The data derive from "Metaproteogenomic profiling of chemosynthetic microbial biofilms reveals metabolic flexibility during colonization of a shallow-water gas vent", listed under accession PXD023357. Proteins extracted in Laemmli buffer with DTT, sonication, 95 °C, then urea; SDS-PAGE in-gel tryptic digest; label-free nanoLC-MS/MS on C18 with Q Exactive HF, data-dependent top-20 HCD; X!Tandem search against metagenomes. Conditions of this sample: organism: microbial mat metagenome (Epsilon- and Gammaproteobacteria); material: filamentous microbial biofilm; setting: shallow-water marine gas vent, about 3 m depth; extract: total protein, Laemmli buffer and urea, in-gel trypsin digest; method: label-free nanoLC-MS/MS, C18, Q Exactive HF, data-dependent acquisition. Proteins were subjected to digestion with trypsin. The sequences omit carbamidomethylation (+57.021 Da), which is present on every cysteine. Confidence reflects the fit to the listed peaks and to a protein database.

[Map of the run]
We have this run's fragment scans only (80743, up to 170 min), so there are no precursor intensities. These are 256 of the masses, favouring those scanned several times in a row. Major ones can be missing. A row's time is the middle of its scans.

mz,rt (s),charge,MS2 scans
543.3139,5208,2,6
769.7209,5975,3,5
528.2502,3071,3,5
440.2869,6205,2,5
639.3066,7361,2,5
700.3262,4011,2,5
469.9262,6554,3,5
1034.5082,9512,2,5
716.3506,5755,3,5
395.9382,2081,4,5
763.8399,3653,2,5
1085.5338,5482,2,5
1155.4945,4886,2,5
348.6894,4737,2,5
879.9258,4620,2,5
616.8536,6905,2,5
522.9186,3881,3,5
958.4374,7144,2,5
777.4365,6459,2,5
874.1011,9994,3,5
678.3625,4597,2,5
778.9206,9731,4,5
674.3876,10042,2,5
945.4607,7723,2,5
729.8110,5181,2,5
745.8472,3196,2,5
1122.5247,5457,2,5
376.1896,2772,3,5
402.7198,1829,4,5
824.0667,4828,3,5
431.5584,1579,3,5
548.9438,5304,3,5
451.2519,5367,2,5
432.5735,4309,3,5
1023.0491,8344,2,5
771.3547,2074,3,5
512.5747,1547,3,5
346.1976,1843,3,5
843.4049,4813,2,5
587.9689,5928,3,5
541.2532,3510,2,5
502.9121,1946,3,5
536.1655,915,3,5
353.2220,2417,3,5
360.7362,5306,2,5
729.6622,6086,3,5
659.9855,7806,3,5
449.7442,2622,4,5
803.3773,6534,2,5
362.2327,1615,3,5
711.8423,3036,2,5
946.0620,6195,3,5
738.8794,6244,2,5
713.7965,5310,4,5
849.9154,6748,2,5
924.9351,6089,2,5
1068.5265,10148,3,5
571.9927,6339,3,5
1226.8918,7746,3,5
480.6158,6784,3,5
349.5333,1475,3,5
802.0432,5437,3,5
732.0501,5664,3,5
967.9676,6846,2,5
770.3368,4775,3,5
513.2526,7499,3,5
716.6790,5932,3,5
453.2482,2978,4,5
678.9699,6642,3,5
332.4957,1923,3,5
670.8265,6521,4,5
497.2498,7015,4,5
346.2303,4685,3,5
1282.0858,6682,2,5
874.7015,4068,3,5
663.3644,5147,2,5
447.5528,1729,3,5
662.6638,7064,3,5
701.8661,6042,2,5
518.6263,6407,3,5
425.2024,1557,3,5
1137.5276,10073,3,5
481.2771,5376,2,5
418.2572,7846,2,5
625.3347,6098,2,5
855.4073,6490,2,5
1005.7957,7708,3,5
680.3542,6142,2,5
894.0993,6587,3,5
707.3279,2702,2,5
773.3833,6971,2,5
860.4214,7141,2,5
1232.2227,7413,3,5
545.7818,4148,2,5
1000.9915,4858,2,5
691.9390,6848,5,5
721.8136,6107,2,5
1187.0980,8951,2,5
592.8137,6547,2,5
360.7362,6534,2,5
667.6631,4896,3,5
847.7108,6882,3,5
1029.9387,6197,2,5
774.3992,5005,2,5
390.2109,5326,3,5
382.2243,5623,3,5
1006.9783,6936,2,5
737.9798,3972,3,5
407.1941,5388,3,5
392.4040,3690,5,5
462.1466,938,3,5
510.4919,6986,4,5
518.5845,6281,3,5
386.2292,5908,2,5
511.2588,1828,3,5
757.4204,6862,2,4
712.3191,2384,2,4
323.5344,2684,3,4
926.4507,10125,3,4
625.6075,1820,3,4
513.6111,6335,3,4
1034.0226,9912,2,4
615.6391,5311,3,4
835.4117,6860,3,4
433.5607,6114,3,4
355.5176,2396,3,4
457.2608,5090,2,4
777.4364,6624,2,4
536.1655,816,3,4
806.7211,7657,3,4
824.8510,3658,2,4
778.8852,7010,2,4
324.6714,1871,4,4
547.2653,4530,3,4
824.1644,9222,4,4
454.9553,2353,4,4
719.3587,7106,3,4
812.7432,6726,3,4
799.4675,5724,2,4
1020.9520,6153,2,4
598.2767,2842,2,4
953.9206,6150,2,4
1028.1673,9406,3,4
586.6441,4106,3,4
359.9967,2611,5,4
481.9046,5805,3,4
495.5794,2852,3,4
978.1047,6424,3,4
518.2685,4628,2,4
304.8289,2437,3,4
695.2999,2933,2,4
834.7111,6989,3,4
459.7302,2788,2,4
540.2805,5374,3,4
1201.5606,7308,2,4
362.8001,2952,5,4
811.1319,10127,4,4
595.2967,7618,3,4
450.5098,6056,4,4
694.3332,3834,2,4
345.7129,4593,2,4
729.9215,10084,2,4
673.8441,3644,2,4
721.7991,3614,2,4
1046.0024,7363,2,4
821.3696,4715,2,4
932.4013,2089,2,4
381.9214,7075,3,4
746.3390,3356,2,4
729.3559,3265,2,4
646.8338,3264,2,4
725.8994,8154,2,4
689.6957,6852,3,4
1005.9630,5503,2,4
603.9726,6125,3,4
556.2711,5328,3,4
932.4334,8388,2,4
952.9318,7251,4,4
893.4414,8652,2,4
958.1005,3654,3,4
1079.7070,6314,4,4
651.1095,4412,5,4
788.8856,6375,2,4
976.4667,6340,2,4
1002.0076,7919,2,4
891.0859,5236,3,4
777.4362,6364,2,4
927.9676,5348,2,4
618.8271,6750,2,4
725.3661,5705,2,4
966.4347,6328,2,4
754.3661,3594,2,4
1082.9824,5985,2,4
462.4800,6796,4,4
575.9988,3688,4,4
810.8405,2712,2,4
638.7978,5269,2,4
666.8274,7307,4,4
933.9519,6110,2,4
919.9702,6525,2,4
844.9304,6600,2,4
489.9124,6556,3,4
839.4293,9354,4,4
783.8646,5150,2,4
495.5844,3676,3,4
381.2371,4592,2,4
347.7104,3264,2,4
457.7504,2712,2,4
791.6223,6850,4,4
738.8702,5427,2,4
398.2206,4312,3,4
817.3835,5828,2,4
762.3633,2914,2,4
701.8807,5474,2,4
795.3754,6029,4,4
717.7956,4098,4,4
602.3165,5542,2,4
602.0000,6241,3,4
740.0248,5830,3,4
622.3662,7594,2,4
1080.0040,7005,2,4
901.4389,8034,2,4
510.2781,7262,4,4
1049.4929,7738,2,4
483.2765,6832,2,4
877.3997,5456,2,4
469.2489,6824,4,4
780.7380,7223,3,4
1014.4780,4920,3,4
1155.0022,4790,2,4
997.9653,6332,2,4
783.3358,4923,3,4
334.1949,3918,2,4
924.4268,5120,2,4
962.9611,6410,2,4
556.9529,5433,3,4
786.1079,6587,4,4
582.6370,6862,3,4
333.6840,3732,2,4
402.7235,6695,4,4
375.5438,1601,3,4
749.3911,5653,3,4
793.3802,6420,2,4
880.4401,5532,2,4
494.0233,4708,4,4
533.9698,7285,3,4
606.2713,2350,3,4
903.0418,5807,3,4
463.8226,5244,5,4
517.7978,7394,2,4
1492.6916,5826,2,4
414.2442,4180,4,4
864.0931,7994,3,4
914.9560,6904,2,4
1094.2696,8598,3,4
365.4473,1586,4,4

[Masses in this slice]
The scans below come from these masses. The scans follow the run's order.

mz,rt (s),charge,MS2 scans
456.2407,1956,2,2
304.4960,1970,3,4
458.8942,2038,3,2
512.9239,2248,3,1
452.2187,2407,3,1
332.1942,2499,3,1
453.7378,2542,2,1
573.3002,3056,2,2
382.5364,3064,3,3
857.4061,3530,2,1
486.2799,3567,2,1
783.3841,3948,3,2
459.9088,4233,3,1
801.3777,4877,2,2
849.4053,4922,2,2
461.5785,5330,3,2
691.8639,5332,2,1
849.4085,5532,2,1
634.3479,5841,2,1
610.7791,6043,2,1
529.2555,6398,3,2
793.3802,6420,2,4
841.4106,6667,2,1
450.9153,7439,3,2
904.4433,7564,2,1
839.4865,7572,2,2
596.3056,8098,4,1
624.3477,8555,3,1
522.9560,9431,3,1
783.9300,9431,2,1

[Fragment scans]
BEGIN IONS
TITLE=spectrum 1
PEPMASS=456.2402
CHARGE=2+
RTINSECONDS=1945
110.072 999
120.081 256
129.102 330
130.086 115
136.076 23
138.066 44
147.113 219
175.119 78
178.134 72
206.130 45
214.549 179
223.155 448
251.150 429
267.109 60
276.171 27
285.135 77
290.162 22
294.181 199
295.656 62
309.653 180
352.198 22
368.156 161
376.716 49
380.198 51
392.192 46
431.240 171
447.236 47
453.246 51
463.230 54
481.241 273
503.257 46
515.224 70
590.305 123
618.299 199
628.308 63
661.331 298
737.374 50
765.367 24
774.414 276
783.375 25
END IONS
First choice: HLTEHFK - 0.99
Marked peaks: 110.072: imm(H) | 223.155: a2 | 251.150: b2 | 129.102: y1-H2O | 661.331: y5 | 774.414: y6 | 481.241: b4 | 120.081: imm(F) | 147.113: y1 | 294.181: y2 | 618.299: b5 | 309.653: b5(2+) | 431.240: y3 | 368.156: int TEH | 590.305: a5 | 130.086: y1-NH3 | 285.135: int HF | 515.224: int TEHF | 267.109: int EH | 463.230: b4-H2O | 453.246: a4 | 737.374: a6 | 447.236: precursor-H2O(2+) | 276.171: y2-H2O | 765.367: b6 | 352.198: b3

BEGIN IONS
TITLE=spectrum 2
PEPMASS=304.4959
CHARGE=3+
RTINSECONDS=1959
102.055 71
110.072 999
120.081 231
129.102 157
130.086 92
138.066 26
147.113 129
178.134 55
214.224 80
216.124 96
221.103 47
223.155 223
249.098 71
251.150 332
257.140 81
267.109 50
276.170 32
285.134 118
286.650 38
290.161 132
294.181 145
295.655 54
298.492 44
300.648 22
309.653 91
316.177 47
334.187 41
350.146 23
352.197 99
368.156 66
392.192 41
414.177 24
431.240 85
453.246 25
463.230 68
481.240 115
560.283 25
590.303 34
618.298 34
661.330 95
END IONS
The same neutral mass as scan 1, in a different charge state and at about the same time. The peaks in common include that scan's b3, b4, b5, b5(2+), y1, y2, y3 and y5.
First choice: HLTEHFK - 0.99
Marked peaks: 110.072: imm(H) | 251.150: b2 | 120.081: imm(F) | 223.155: a2 | 129.102: y1-H2O | 294.181: y2 | 147.113: y1 | 285.134: int HF | 481.240: b4 | 352.197: b3 | 216.124: y3(2+) | 661.330: y5 | 130.086: y1-NH3 | 309.653: b5(2+) | 431.240: y3 | 257.140: int HF-CO | 102.055: imm(E) | 249.098: int EH-H2O | 463.230: b4-H2O | 368.156: int TEH | 267.109: int EH | 298.492: precursor-H2O(3+) | 334.187: b3-H2O | 618.298: b5 | 590.303: a5 | 276.170: y2-H2O | 453.246: a4 | 560.283: y4 | 414.177: int EHF | 350.146: int TEH-H2O | 300.648: b5-H2O(2+)

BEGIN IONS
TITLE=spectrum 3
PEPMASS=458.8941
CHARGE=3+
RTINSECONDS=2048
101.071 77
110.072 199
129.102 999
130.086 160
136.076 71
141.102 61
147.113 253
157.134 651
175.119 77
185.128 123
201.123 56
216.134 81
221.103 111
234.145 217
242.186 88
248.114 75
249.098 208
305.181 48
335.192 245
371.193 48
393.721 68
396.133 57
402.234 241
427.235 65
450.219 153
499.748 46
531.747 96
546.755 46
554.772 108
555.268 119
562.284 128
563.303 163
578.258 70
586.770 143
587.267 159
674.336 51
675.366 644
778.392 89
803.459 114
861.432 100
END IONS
First choice: ALQHM(ox)SQLDTSK - 0.99
Marked peaks: 129.102: y1-H2O | 157.134: a2 | 147.113: y1 | 335.192: y3 | 234.145: y2 | 110.072: imm(H) | 563.303: y5 | 130.086: y1-NH3 | 587.267: y10-NH3(2+) | 450.219: y4 | 586.770: y10-H2O(2+) | 185.128: b2 | 861.432: y8-CH4SO | 531.747: y9(2+) | 778.392: y7 | 216.134: y2-H2O | 101.071: imm(Q) | 674.336: y6-NH3 | 499.748: y9-CH4SO(2+)

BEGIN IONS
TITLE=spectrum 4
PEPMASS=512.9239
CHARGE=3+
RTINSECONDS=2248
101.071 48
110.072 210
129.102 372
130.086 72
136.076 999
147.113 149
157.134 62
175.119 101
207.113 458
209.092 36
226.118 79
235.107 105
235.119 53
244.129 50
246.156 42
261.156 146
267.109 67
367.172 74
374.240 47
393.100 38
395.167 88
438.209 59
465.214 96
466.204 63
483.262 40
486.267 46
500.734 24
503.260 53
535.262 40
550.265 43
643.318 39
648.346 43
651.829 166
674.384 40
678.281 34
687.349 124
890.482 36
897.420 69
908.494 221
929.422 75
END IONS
First choice: YAGAEHPHTAQINK - 0.99
Marked peaks: 136.076: imm(Y) | 207.113: a2 | 129.102: y1-H2O | 908.494: y8 | 110.072: imm(H) | 651.829: y12(2+) | 147.113: y1 | 261.156: y2 | 687.349: y13(2+) | 235.107: b2 | 395.167: int GAEH | 130.086: y1-NH3 | 267.109: int EH | 438.209: int HTAQ | 235.119: int HP | 244.129: y2-NH3 | 101.071: imm(Q) | 374.240: y3 | 648.346: int PHTAQI | 535.262: int PHTAQ | 674.384: y6 | 643.318: y12-NH3(2+) | 890.482: y8-H2O

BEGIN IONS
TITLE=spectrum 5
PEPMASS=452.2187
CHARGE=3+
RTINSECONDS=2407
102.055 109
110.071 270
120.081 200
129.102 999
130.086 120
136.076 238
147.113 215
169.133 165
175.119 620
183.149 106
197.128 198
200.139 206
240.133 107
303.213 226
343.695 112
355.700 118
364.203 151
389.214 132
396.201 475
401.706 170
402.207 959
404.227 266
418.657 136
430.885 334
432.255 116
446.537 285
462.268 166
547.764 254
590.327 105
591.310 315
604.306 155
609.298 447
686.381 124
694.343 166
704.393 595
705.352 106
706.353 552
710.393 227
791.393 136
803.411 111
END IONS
First choice: M(ox)LERDDFEKR - 0.99
Marked peaks: 175.119: y1 | 430.885: precursor-CH4SO(3+) | 547.764: y8(2+) | 303.213: y2 | 120.081: imm(F) | 197.128: b2-CH4SO | 604.306: y9(2+) | 432.255: y3 | 102.055: imm(E)

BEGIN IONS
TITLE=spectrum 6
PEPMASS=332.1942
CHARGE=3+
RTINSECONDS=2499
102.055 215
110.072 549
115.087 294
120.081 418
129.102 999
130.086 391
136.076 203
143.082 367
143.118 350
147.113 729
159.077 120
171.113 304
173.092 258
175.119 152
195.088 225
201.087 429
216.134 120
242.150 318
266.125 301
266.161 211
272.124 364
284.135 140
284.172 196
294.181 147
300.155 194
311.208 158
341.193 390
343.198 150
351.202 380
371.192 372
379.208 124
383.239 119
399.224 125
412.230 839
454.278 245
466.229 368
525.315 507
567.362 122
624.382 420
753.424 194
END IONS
First choice: VAAEVIAGHK - 0.99
Marked peaks: 129.102: y1-H2O | 412.230: y4 | 147.113: y1 | 110.072: imm(H) | 525.315: y5 | 201.087: int AE | 624.382: y6 | 130.086: y1-NH3 | 341.193: y3 | 371.192: b4 | 143.082: int AA | 272.124: int AAE | 143.118: a2 | 242.150: b3 | 171.113: b2 | 266.125: int AGH | 115.087: int AA-CO | 173.092: int AE-CO | 195.088: int GH | 102.055: imm(E) | 266.161: y2-H2O | 284.172: y2 | 300.155: int AEV | 753.424: y7 | 343.198: a4 | 379.208: int IAGH

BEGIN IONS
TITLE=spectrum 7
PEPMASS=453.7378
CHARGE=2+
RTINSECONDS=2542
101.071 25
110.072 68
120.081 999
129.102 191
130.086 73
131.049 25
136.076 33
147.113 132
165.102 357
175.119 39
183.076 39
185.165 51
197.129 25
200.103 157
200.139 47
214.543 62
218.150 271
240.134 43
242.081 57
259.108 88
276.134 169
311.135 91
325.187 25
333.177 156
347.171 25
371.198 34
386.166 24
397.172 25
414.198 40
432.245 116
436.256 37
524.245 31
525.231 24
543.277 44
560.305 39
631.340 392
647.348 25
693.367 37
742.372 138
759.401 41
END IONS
First choice: FQAQVDAK - 0.99
Marked peaks: 120.081: imm(F) | 631.340: y6 | 218.150: y2 | 129.102: y1-H2O | 276.134: b2 | 200.103: int QA | 333.177: y3 | 742.372: y7-NH3 | 147.113: y1 | 432.245: y4 | 259.108: b2-NH3 | 130.086: y1-NH3 | 200.139: y2-H2O | 543.277: y5-NH3 | 759.401: y7 | 414.198: int AQVD | 560.305: y5 | 371.198: y7-H2O(2+) | 101.071: imm(Q) | 347.171: b3

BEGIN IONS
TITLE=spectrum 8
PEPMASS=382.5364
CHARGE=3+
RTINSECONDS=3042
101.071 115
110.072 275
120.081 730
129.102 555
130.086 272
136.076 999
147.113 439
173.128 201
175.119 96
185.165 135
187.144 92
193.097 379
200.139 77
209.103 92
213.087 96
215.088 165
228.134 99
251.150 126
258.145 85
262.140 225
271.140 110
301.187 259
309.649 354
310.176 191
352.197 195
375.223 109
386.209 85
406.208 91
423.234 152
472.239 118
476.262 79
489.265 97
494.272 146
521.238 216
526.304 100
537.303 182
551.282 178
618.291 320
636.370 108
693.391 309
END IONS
First choice: TLHAAYNLDK - 0.99
Marked peaks: 136.076: imm(Y) | 129.102: y1-H2O | 147.113: y1 | 110.072: imm(H) | 130.086: y1-NH3 | 262.140: y2 | 352.197: b3 | 423.234: b4 | 494.272: b5 | 472.239: y4-NH3 | 375.223: y3 | 489.265: y4 | 187.144: a2 | 476.262: b5-H2O

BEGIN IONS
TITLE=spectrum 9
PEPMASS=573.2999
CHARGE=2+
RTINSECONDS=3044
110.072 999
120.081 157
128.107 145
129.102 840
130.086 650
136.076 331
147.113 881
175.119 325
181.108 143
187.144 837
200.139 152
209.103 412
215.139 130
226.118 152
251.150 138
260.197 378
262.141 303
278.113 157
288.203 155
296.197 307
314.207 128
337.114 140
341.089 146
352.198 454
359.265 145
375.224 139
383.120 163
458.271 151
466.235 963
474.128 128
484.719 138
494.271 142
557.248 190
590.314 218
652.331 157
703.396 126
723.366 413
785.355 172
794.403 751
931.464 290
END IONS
The same neutral mass as scan 8, in a different charge state and at about the same time. The peaks in common include scan 8's b3, b5, y1, y2 and y3.
First choice: TLHAAYNLDK - 0.99
Marked peaks: 110.072: imm(H) | 466.235: y8(2+) | 147.113: y1 | 129.102: y1-H2O | 187.144: a2 | 794.403: y7 | 130.086: y1-NH3 | 352.198: b3 | 723.366: y6 | 209.103: int HA | 136.076: imm(Y) | 262.141: y2 | 931.464: y8 | 652.331: y5 | 278.113: int YN | 181.108: int HA-CO | 494.271: b5 | 375.224: y3 | 251.150: int LH | 215.139: b2

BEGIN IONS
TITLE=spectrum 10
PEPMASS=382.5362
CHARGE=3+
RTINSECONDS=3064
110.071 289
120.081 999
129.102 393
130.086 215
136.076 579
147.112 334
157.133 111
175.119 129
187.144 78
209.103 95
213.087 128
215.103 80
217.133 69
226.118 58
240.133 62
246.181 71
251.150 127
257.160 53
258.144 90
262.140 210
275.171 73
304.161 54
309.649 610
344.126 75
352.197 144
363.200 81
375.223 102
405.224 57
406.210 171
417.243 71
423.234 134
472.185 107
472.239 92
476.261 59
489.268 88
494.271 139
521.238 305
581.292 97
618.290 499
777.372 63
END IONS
The same precursor as scan 8 and at about the same time. The peaks in common include scan 8's b3, b4, b5, y1, y2, y3 and y4.
First choice: TLHAAYNLDK - 0.99
Marked peaks: 136.076: imm(Y) | 129.102: y1-H2O | 147.112: y1 | 110.071: imm(H) | 130.086: y1-NH3 | 262.140: y2 | 352.197: b3 | 494.271: b5 | 423.234: b4 | 375.223: y3 | 472.239: y4-NH3 | 489.268: y4 | 187.144: a2 | 777.372: y7-NH3 | 476.261: b5-H2O | 405.224: b4-H2O

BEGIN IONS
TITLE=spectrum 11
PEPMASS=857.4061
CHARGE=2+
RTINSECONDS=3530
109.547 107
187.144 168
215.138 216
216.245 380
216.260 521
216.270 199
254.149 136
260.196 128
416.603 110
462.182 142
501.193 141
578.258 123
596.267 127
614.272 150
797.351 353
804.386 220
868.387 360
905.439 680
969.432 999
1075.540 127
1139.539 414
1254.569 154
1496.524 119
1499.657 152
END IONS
First choice: ITGTSDGITAM(ox)QM(ox)DIK - 0.90
Marked peaks: 969.432: y8 | 905.439: y8-CH4SO | 1139.539: y10 | 868.387: y7 | 797.351: y6 | 804.386: y7-CH4SO | 215.138: b2 | 187.144: a2 | 1254.569: y11 | 1499.657: y14 | 614.272: b7-H2O | 254.149: b3-H2O | 260.196: y2 | 1075.540: y10-CH4SO

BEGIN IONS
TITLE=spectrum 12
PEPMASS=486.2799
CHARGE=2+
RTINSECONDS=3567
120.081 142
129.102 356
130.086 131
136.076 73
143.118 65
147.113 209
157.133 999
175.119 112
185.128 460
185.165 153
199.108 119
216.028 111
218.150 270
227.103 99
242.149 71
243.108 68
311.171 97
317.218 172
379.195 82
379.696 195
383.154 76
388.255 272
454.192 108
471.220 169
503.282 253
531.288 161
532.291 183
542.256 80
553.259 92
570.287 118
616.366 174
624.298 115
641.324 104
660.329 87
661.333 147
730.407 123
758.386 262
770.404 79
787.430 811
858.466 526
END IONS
First choice: LAGEAAAAVAK - 0.95
Marked peaks: 157.133: a2 | 787.430: y9 | 858.466: y10 | 185.128: b2 | 129.102: y1-H2O | 388.255: y4 | 218.150: y2 | 147.113: y1 | 317.218: y3 | 130.086: y1-NH3 | 730.407: y8 | 770.404: y9-NH3 | 242.149: b3

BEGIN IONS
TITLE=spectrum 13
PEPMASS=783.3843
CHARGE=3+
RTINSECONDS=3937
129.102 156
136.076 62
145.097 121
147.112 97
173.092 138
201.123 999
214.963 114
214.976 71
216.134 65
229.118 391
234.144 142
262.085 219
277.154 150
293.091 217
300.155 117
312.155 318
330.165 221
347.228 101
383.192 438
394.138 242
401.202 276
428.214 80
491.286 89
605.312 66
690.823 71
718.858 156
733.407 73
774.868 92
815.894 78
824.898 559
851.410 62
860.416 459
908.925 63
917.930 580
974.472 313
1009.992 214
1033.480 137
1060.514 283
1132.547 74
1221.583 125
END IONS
First choice: DITAIDAPDSKTEEEKEEISK - 0.99
Marked peaks: 201.123: a2 | 917.930: y16(2+) | 824.898: y14(2+) | 860.416: y15(2+) | 383.192: b4-H2O | 229.118: b2 | 312.155: b3-H2O | 974.472: y17(2+) | 1060.514: y19(2+) | 401.202: b4 | 330.165: b3 | 1009.992: y18(2+) | 718.858: y12(2+) | 129.102: y1-H2O | 234.144: y2 | 173.092: int TA | 1221.583: y10 | 145.097: int TA-CO | 300.155: int AID | 347.228: y3 | 147.112: y1 | 428.214: int PDSK | 815.894: y14-H2O(2+) | 733.407: y6 | 605.312: y5 | 216.134: y2-H2O | 908.925: y16-H2O(2+) | 851.410: y15-H2O(2+)

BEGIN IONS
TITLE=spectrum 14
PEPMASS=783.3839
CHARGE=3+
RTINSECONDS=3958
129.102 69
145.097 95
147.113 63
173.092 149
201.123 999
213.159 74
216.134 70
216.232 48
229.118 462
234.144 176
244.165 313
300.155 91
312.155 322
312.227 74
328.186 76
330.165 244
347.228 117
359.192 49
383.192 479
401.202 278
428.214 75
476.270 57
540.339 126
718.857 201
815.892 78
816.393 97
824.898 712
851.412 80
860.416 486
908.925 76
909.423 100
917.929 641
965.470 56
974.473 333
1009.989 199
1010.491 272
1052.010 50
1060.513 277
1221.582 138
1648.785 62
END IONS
The same precursor as scan 13 and at about the same time. Recurring here: that scan's y10, y12(2+), y14(2+), y15(2+), y16(2+), y17(2+), y18(2+) and y19(2+).
First choice: DITAIDAPDSKTEEEKEEISK - 0.99
Marked peaks: 201.123: a2 | 824.898: y14(2+) | 917.929: y16(2+) | 860.416: y15(2+) | 383.192: b4-H2O | 229.118: b2 | 974.473: y17(2+) | 312.155: b3-H2O | 401.202: b4 | 1060.513: y19(2+) | 1010.491: y18(2+)+i | 330.165: b3 | 718.857: y12(2+) | 1009.989: y18(2+) | 234.144: y2 | 173.092: int TA | 1221.582: y10 | 347.228: y3 | 909.423: y16-NH3(2+) | 816.393: y14-H2O(2+)+i | 145.097: int TA-CO | 300.155: int AID | 851.412: y15-H2O(2+) | 815.892: y14-H2O(2+) | 908.925: y16-H2O(2+) | 428.214: int PDSK | 216.134: y2-H2O | 129.102: y1-H2O | 147.113: y1 | 1648.785: y14 | 476.270: y4 | 965.470: y17-H2O(2+) | 1052.010: y19-NH3(2+) | 359.192: int KTE

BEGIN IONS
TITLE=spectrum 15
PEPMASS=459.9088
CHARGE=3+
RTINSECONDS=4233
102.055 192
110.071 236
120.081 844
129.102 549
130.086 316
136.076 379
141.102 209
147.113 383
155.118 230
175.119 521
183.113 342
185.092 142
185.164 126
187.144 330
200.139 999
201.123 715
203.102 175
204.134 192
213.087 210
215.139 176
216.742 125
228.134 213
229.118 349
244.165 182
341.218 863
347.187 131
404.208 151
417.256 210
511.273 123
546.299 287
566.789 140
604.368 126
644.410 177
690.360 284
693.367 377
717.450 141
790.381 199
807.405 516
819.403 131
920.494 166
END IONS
First choice: NIETLNFENKR - 0.99
Marked peaks: 200.139: a2 | 120.081: imm(F) | 175.119: y1 | 807.405: y6 | 693.367: y5 | 187.144: int TL-CO | 546.299: y4 | 228.134: b2 | 417.256: y3 | 790.381: y6-NH3 | 102.055: imm(E) | 215.139: int TL | 920.494: y7 | 404.208: y6(2+) | 566.789: y9-H2O(2+) | 347.187: y5(2+) | 511.273: y8(2+)

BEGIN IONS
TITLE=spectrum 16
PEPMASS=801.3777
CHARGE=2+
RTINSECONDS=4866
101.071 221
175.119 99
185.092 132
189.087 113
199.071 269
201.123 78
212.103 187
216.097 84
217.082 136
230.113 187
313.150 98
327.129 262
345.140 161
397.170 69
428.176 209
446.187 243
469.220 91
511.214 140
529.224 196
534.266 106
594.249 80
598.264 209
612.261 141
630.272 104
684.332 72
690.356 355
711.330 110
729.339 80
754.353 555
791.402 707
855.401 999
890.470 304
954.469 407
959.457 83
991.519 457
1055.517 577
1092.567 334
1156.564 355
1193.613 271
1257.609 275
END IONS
First choice: DNQSTTVTGVEM(ox)FR picked at isotope +1 - 0.85 / DN(deam)QSTTVTGVEM(ox)FR - 0.05
Marked peaks, taking the likeliest candidate: 855.401: y7 | 791.402: y7-CH4SO | 1055.517: y9 | 754.353: y6 | 991.519: y9-CH4SO | 954.469: y8 | 690.356: y6-CH4SO | 1156.564: y10 | 1092.567: y10-CH4SO | 890.470: y8-CH4SO | 101.071: imm(Q) | 598.264: y4 | 534.266: y4-CH4SO | 175.119: y1 | 469.220: y3

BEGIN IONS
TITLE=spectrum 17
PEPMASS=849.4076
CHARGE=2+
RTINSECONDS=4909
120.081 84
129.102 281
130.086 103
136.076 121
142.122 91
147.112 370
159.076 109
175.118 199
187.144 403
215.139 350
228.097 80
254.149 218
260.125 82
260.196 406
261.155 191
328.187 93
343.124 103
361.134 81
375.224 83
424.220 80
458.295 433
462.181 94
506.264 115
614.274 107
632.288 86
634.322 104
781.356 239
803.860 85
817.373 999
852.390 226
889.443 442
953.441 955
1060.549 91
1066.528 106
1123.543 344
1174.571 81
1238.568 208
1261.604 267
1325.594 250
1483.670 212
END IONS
Against scan 11, the neutral mass is about 16.00 Da lighter. Shared peaks include scan 11's b2 and y2. Shifted by that mass: that scan's y6 to 781.356, y7 to 852.390, y8 to 953.441, y10 to 1123.543, y11 to 1238.568.
First choice: ITGTSDGITAM(ox)QMDIK - 0.99
Marked peaks: 953.441: y8 | 889.443: y8-CH4SO | 260.196: y2 | 187.144: a2 | 147.112: y1 | 215.139: b2 | 1123.543: y10 | 129.102: y1-H2O | 1261.604: y12-CH4SO | 1325.594: y12 | 781.356: y6 | 852.390: y7 | 254.149: b3-H2O | 1483.670: y14 | 1238.568: y11 | 506.264: y4 | 159.076: int TG | 614.274: b7-H2O | 1066.528: y9 | 634.322: y5 | 130.086: y1-NH3 | 632.288: b7 | 375.224: y3 | 260.125: int TGT | 361.134: int GTSD | 1174.571: y11-CH4SO

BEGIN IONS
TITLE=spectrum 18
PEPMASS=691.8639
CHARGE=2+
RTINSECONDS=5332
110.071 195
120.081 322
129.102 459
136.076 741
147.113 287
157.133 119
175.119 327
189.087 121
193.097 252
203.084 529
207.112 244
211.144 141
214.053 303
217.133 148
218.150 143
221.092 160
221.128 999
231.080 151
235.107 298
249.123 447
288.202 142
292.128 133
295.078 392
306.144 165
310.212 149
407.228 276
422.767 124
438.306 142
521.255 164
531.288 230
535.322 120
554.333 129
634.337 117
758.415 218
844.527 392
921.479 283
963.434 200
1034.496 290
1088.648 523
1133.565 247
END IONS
First choice: M(ox)M(ox)PFPIVKPYK - 0.99
Marked peaks: 136.076: imm(Y) | 1088.648: y9 | 129.102: y1-H2O | 295.078: b2 | 844.527: y7 | 120.081: imm(F) | 147.113: y1 | 407.228: y3 | 231.080: b2-CH4SO | 310.212: int PIV | 438.306: int PIVK | 554.333: int PFPIV | 422.767: y7(2+) | 535.322: y4
Likely interfering peptide: TFVDGEVLSTDAK, charge 2, m/z 691.35; its peaks: 218.150: y2 | 249.123: b2 | 521.255: y5 | 634.337: y6 | 1034.496: y10 | 1133.565: y11

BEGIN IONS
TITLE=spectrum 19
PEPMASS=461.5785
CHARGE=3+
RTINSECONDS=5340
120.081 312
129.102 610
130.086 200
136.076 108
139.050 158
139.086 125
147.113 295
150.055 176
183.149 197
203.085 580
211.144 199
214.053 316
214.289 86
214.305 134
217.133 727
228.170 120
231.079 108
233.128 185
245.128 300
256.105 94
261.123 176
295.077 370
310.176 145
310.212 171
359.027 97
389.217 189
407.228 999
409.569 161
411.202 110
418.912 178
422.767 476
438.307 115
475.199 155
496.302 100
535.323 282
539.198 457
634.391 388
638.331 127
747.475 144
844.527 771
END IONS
Same neutral mass as scan 18, at another charge and at about the same time. Recurring here: scan 18's b2, y1, y3, y4, y7 and y7(2+).
First choice: M(ox)M(ox)PFPIVKPYK - 0.99
Marked peaks: 407.228: y3 | 844.527: y7 | 217.133: int PF-CO | 129.102: y1-H2O | 422.767: y7(2+) | 539.198: b4 | 634.391: y5 | 295.077: b2 | 120.081: imm(F) | 245.128: int PF | 147.113: y1 | 535.323: y4 | 130.086: y1-NH3 | 211.144: int PI | 183.149: int PI-CO | 389.217: y3-H2O | 233.128: int PY-CO | 261.123: int PY | 310.212: int PIV | 475.199: b4-CH4SO | 310.176: y2 | 747.475: y6 | 228.170: int VK | 438.307: int PIVK | 231.079: b2-CH4SO | 136.076: imm(Y) | 496.302: y8(2+)

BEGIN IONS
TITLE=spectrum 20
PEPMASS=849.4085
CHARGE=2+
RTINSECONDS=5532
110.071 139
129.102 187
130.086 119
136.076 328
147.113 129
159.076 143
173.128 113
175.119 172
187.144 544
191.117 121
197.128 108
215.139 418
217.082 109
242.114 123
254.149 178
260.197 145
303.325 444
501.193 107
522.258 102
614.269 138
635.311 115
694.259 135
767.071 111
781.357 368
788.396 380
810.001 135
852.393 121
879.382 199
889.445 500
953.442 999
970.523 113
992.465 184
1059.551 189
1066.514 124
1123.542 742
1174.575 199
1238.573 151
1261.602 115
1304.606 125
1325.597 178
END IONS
The same precursor as scan 17, but 10 min later. A modification may sit on another residue here, which would move the fragments between the two sites. Recurring here: scan 17's y1, y2, y6, y7, y8, y10, y11 and y12.
First choice: ITGTSDGITAMQM(ox)DIK - 0.98
Marked peaks: 953.442: y8 | 1123.542: y10 | 187.144: a2 | 889.445: y8-CH4SO | 215.139: b2 | 788.396: y7-CH4SO | 781.357: y6 | 1174.575: y11-CH4SO | 1059.551: y10-CH4SO | 129.102: y1-H2O | 254.149: b3-H2O | 1325.597: y12 | 1238.573: y11 | 260.197: y2 | 159.076: int TG | 147.113: y1 | 852.393: y7 | 130.086: y1-NH3 | 1261.602: y12-CH4SO | 197.128: b2-H2O | 522.258: y4

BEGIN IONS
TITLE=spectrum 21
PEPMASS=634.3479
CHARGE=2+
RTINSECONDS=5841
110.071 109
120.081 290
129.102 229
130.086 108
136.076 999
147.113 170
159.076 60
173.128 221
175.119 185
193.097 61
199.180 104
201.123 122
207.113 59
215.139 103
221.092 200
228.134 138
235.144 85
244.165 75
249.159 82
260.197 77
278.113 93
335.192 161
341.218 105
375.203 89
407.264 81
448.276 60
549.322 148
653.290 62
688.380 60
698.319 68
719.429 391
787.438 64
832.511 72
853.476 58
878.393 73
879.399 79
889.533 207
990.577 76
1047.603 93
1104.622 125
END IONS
First choice: YGGTGLGLTISTK - 0.99
Marked peaks: 136.076: imm(Y) | 719.429: y7 | 129.102: y1-H2O | 173.128: int IS-CO | 889.533: y9 | 221.092: b2 | 147.113: y1 | 335.192: y3 | 549.322: y5 | 228.134: int GLG | 1104.622: y12 | 201.123: int IS | 130.086: y1-NH3 | 341.218: int GLGL | 215.139: int LT | 278.113: b3 | 1047.603: y11 | 990.577: y10 | 832.511: y8 | 193.097: a2 | 159.076: int GT | 448.276: y4

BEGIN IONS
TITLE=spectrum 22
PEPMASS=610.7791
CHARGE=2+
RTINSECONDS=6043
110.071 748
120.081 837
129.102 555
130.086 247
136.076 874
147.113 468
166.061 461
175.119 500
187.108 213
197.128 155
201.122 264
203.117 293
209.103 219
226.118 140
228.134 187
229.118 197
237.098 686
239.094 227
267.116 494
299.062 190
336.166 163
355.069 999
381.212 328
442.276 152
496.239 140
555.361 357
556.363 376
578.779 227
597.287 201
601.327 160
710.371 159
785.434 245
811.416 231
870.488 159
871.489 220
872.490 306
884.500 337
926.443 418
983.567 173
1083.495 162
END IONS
First choice: M(ox)FDTLTDSFK - 0.99
Marked peaks: 120.081: imm(F) | 129.102: y1-H2O | 267.116: a2 | 147.113: y1 | 926.443: y8 | 381.212: y3 | 130.086: y1-NH3 | 811.416: y7 | 578.779: precursor-CH4SO(2+) | 597.287: y5 | 710.371: y6 | 496.239: y4

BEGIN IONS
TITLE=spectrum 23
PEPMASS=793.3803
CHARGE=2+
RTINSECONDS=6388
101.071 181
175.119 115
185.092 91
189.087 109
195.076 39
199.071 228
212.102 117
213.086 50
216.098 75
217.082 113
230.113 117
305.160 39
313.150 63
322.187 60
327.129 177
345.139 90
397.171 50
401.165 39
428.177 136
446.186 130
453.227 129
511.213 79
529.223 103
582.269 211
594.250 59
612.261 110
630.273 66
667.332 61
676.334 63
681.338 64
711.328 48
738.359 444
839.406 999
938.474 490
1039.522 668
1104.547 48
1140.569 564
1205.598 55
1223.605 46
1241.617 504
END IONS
First choice: DNQSTTVTGVEMFR picked at isotope +1 - 0.85 / DN(deam)QSTTVTGVEMFR - 0.05
Marked peaks, taking the likeliest candidate: 839.406: y7 | 1039.522: y9 | 1140.569: y10 | 938.474: y8 | 738.359: y6 | 582.269: y4 | 101.071: imm(Q) | 453.227: y3 | 175.119: y1 | 189.087: int ST | 216.098: int QS | 681.338: y5 | 322.187: y2 | 305.160: y2-NH3

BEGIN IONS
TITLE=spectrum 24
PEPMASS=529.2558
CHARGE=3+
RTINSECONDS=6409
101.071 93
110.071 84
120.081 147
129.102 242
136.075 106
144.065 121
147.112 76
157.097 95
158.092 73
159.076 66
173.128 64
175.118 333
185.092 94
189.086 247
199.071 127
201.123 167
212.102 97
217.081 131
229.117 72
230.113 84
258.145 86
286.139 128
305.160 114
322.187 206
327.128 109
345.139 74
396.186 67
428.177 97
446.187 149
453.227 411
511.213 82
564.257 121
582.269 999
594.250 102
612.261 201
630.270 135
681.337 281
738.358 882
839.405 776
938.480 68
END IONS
First choice: DNQSTTVTGVEMFR picked at isotope +1 - 0.85
Marked peaks: 582.269: y4 | 738.358: y6 | 839.405: y7 | 453.227: y3 | 175.118: y1 | 681.337: y5 | 189.086: int ST | 129.102: int GV-CO | 322.187: y2 | 201.123: int TV | 120.081: imm(F) | 286.139: int GVE | 564.257: y4-H2O | 305.160: y2-NH3 | 157.097: int GV | 101.071: imm(Q) | 258.145: int VTG | 158.092: y1-NH3 | 229.117: int VE | 938.480: y8 | 159.076: int TG | 173.128: int TV-CO

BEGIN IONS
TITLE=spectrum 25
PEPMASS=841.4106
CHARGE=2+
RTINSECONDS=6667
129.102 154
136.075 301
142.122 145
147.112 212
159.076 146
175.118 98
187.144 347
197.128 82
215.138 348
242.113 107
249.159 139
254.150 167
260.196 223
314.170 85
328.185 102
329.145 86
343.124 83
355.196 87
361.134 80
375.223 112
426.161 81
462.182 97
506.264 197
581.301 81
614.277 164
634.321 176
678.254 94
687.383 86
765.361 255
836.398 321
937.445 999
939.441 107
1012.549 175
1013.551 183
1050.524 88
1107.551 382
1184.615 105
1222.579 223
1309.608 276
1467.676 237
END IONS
Compared with scan 17, this peptide measures about 15.99 Da lighter. The peaks in common include that scan's b2, y1, y2, y3, y4 and y5. Shifted by that mass: that scan's y6 to 765.361, y7 to 836.398, y8 to 937.445, y9 to 1050.524, y10 to 1107.551.
First choice: ITGTSDGITAMQMDIK - 0.99
Marked peaks: 937.445: y8 | 1107.551: y10 | 215.138: b2 | 187.144: a2 | 836.398: y7 | 1309.608: y12 | 765.361: y6 | 1467.676: y14 | 260.196: y2 | 1222.579: y11 | 147.112: y1 | 506.264: y4 | 634.321: y5 | 254.150: b3-H2O | 614.277: b7-H2O | 129.102: y1-H2O | 159.076: int TG | 375.223: y3 | 462.182: int AMQM | 1050.524: y9 | 355.196: b4-H2O | 197.128: b2-H2O | 361.134: int GTSD

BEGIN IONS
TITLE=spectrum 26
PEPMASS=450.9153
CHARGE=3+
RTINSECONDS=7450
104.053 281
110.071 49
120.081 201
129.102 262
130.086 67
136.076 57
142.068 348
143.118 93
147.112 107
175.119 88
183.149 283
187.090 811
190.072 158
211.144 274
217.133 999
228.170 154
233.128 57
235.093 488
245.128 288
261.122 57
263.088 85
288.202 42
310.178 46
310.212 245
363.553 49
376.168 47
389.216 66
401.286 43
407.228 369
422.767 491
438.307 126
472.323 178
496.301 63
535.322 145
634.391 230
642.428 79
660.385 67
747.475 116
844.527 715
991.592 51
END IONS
Compared with scan 18, the neutral mass is about 31.99 Da lighter. The peaks in common include scan 18's y1, y3, y4, y7 and y7(2+). Shifted by that mass: that scan's b2 to 263.088.
First choice: MMPFPIVKPYK - 0.99
Marked peaks: 217.133: int PF-CO | 844.527: y7 | 422.767: y7(2+) | 235.093: a2 | 407.228: y3 | 245.128: int PF | 183.149: int PI-CO | 104.053: imm(M) | 211.144: int PI | 129.102: y1-H2O | 310.212: int PIV | 634.391: y5 | 120.081: imm(F) | 228.170: int VK | 535.322: y4 | 438.307: int PIVK | 747.475: y6 | 147.112: y1 | 263.088: b2 | 130.086: y1-NH3 | 389.216: y3-H2O | 496.301: y8(2+) | 233.128: int PY-CO | 261.122: int PY | 136.076: imm(Y) | 991.592: y8 | 363.553: y9(3+) | 376.168: int MPF | 310.178: y2

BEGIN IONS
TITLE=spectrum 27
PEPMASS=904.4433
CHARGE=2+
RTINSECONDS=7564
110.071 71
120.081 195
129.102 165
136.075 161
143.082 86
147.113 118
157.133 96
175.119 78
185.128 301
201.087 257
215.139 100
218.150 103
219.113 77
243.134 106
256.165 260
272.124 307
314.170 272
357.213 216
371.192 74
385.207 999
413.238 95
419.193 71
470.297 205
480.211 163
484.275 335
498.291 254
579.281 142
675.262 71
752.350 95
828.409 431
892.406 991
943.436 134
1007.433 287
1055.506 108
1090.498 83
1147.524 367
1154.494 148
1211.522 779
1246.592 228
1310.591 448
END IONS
First choice: IAGE(me)IVGFDPSEVM(ox)DAK - 0.60
Marked peaks: 385.207: b4 | 892.406: y8 | 1211.522: y11 | 1310.591: y12 | 828.409: y8-CH4SO | 1147.524: y11-CH4SO | 272.124: int AGE(me) | 185.128: b2 | 1007.433: y9 | 314.170: int GE(me)I | 201.087: int GE(me) | 498.291: b5 | 1246.592: y12-CH4SO | 357.213: a4 | 470.297: a5 | 120.081: imm(F) | 129.102: y1-H2O | 480.211: y4 | 1154.494: y10 | 579.281: y5 | 943.436: y9-CH4SO | 147.113: y1 | 218.150: y2 | 157.133: a2 | 413.238: int GE(me)IV | 1090.498: y10-CH4SO | 419.193: int VGFD | 675.262: int PSEVM(ox)D

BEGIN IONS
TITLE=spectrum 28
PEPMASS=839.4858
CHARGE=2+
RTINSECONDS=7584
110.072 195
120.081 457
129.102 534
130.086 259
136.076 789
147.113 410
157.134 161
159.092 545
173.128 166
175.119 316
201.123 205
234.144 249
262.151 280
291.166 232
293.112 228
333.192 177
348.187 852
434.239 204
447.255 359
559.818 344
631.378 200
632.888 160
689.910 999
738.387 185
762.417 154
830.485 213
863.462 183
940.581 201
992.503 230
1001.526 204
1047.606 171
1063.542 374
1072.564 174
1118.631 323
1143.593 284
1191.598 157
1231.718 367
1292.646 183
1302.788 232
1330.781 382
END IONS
First choice: ALDNPARPLVALVGGSK - 0.99
Marked peaks: 689.910: y14(2+) | 348.187: y4 | 129.102: y1-H2O | 147.113: y1 | 1330.781: b13 | 1231.718: b12 | 447.255: y5 | 559.818: b11(2+) | 1118.631: b11 | 130.086: y1-NH3 | 234.144: y2 | 291.166: y3 | 1302.788: a13 | 830.485: precursor-H2O(2+) | 940.581: y10 | 631.378: y7 | 738.387: b7 | 157.134: a2 | 632.888: y13(2+)
Likely interfering peptide: LSWTQAETGSAITWK, charge 2, m/z 839.92; its peaks: 201.123: b2 | 333.192: y2 | 434.239: y3 | 762.417: y7 | 863.462: y8 | 992.503: y9 | 1063.542: y10 | 1191.598: y11 | 1292.646: y12

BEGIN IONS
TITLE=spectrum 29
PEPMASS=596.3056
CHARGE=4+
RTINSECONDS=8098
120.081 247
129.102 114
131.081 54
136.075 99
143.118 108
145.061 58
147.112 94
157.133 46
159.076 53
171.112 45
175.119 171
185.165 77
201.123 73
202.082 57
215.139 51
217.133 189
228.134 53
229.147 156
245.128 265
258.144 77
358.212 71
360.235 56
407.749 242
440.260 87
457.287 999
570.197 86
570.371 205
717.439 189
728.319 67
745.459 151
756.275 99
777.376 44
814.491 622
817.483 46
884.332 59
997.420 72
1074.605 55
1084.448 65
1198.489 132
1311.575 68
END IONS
First choice: SGINSLQWHMGEDIPFIPGKR - 0.90
Marked peaks: 457.287: y4 | 814.491: y7 | 245.128: int PF | 120.081: imm(F) | 407.749: y7(2+) | 570.371: y5 | 217.133: int PF-CO | 717.439: y6 | 175.119: y1 | 229.147: y4(2+) | 143.118: int GI-CO | 440.260: y4-NH3 | 258.144: b3 | 201.123: int SL | 358.212: int IPF | 728.319: b13(2+) | 145.061: b2 | 202.082: int NS | 360.235: y3 | 228.134: int IN | 171.112: int GI

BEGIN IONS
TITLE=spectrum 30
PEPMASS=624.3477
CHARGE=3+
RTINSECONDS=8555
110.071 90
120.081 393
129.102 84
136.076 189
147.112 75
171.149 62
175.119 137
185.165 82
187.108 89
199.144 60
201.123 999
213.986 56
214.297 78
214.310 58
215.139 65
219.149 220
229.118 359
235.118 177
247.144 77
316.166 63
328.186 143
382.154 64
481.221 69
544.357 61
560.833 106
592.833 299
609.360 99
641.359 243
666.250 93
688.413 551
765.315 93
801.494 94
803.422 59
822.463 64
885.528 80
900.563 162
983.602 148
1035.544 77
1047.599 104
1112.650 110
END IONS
First choice: DVVIYPHM(ox)VIPLFVGR - 0.90
Marked peaks: 688.413: y6 | 120.081: imm(F) | 592.833: y10(2+) | 641.359: y11(2+) | 136.076: imm(Y) | 900.563: y8 | 983.602: y9-CH4SO | 175.119: y1 | 560.833: y10-CH4SO(2+) | 1047.599: y9 | 609.360: y11-CH4SO(2+) | 801.494: y7 | 110.071: imm(H) | 187.108: a2 | 481.221: int PHM(ox)V | 382.154: int PHM(ox)

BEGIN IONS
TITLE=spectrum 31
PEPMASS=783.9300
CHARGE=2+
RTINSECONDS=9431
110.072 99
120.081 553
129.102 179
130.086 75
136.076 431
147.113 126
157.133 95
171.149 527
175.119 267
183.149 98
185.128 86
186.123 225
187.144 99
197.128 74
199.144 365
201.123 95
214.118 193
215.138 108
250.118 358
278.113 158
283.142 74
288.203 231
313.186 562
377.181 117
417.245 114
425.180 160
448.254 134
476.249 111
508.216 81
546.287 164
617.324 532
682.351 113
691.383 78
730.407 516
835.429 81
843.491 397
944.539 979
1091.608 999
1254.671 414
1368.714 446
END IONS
First choice: VVNYFTLIAQ(deam)EIR - 0.99
Marked peaks: 1091.608: y9 | 944.539: y8 | 313.186: b3 | 120.081: imm(F) | 617.324: y5 | 171.149: a2 | 730.407: y6 | 1368.714: y11 | 136.076: imm(Y) | 1254.671: y10 | 843.491: y7 | 199.144: b2 | 250.118: int NY-CO | 175.119: y1 | 288.203: y2 | 186.123: int VN-CO | 214.118: int VN | 546.287: y4 | 425.180: int NYF | 278.113: int NY | 448.254: a4 | 377.181: int VNY | 417.245: y3 | 476.249: b4 | 215.138: int TL | 187.144: int TL-CO | 157.133: int IA-CO | 185.128: int IA | 197.128: int TL-H2O

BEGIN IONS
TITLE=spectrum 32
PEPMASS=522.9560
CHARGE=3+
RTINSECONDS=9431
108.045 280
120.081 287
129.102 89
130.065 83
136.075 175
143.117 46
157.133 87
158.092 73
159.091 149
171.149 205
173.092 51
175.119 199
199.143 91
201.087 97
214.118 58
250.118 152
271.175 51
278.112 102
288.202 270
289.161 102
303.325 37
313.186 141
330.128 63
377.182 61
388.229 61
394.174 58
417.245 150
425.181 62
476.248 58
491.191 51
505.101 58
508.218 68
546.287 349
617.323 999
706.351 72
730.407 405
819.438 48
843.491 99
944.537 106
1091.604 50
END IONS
Same neutral mass as scan 31, in a different charge state and at about the same time. The peaks in common include scan 31's y2, y3, y4, y5, y6, y7, y8 and y9.
First choice: VVNYFTLIAQ(deam)EIR - 0.99
Marked peaks: 617.323: y5 | 730.407: y6 | 546.287: y4 | 120.081: imm(F) | 288.202: y2 | 171.149: a2 | 175.119: y1 | 136.075: imm(Y) | 250.118: int NY-CO | 417.245: y3 | 313.186: b3 | 944.537: y8 | 278.112: int NY | 843.491: y7 | 201.087: int AQ(deam) | 199.143: b2 | 158.092: y1-NH3 | 706.351: b6-H2O | 330.128: int AQ(deam)E | 425.181: int NYF | 377.182: int VNY | 476.248: b4 | 214.118: int VN | 173.092: int AQ(deam)-CO | 271.175: y2-NH3 | 1091.604: y9 | 819.438: b7-H2O

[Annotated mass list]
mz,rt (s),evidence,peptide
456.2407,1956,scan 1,HLTEHFK
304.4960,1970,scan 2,HLTEHFK
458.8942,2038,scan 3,ALQHM(ox)SQLDTSK
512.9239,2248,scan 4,YAGAEHPHTAQINK
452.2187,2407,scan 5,M(ox)LERDDFEKR
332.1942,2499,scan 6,VAAEVIAGHK
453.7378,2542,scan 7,FQAQVDAK
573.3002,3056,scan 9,TLHAAYNLDK
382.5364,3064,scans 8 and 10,TLHAAYNLDK
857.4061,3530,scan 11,ITGTSDGITAM(ox)QM(ox)DIK
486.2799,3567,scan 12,LAGEAAAAVAK
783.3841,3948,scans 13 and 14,DITAIDAPDSKTEEEKEEISK
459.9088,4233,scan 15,NIETLNFENKR
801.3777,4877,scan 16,DNQSTTVTGVEM(ox)FR picked at isotope +1
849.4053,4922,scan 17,ITGTSDGITAM(ox)QMDIK
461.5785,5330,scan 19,M(ox)M(ox)PFPIVKPYK
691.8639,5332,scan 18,M(ox)M(ox)PFPIVKPYK
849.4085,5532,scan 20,ITGTSDGITAMQM(ox)DIK
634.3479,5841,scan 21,YGGTGLGLTISTK
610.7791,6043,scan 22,M(ox)FDTLTDSFK
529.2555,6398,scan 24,DNQSTTVTGVEMFR picked at isotope +1
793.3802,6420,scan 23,DNQSTTVTGVEMFR picked at isotope +1
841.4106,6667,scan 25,ITGTSDGITAMQMDIK
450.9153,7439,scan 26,MMPFPIVKPYK
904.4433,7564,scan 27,IAGE(me)IVGFDPSEVM(ox)DAK (uncertain)
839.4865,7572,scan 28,ALDNPARPLVALVGGSK
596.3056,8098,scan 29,SGINSLQWHMGEDIPFIPGKR
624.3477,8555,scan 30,DVVIYPHM(ox)VIPLFVGR
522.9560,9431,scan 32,VVNYFTLIAQ(deam)EIR
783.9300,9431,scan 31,VVNYFTLIAQ(deam)EIR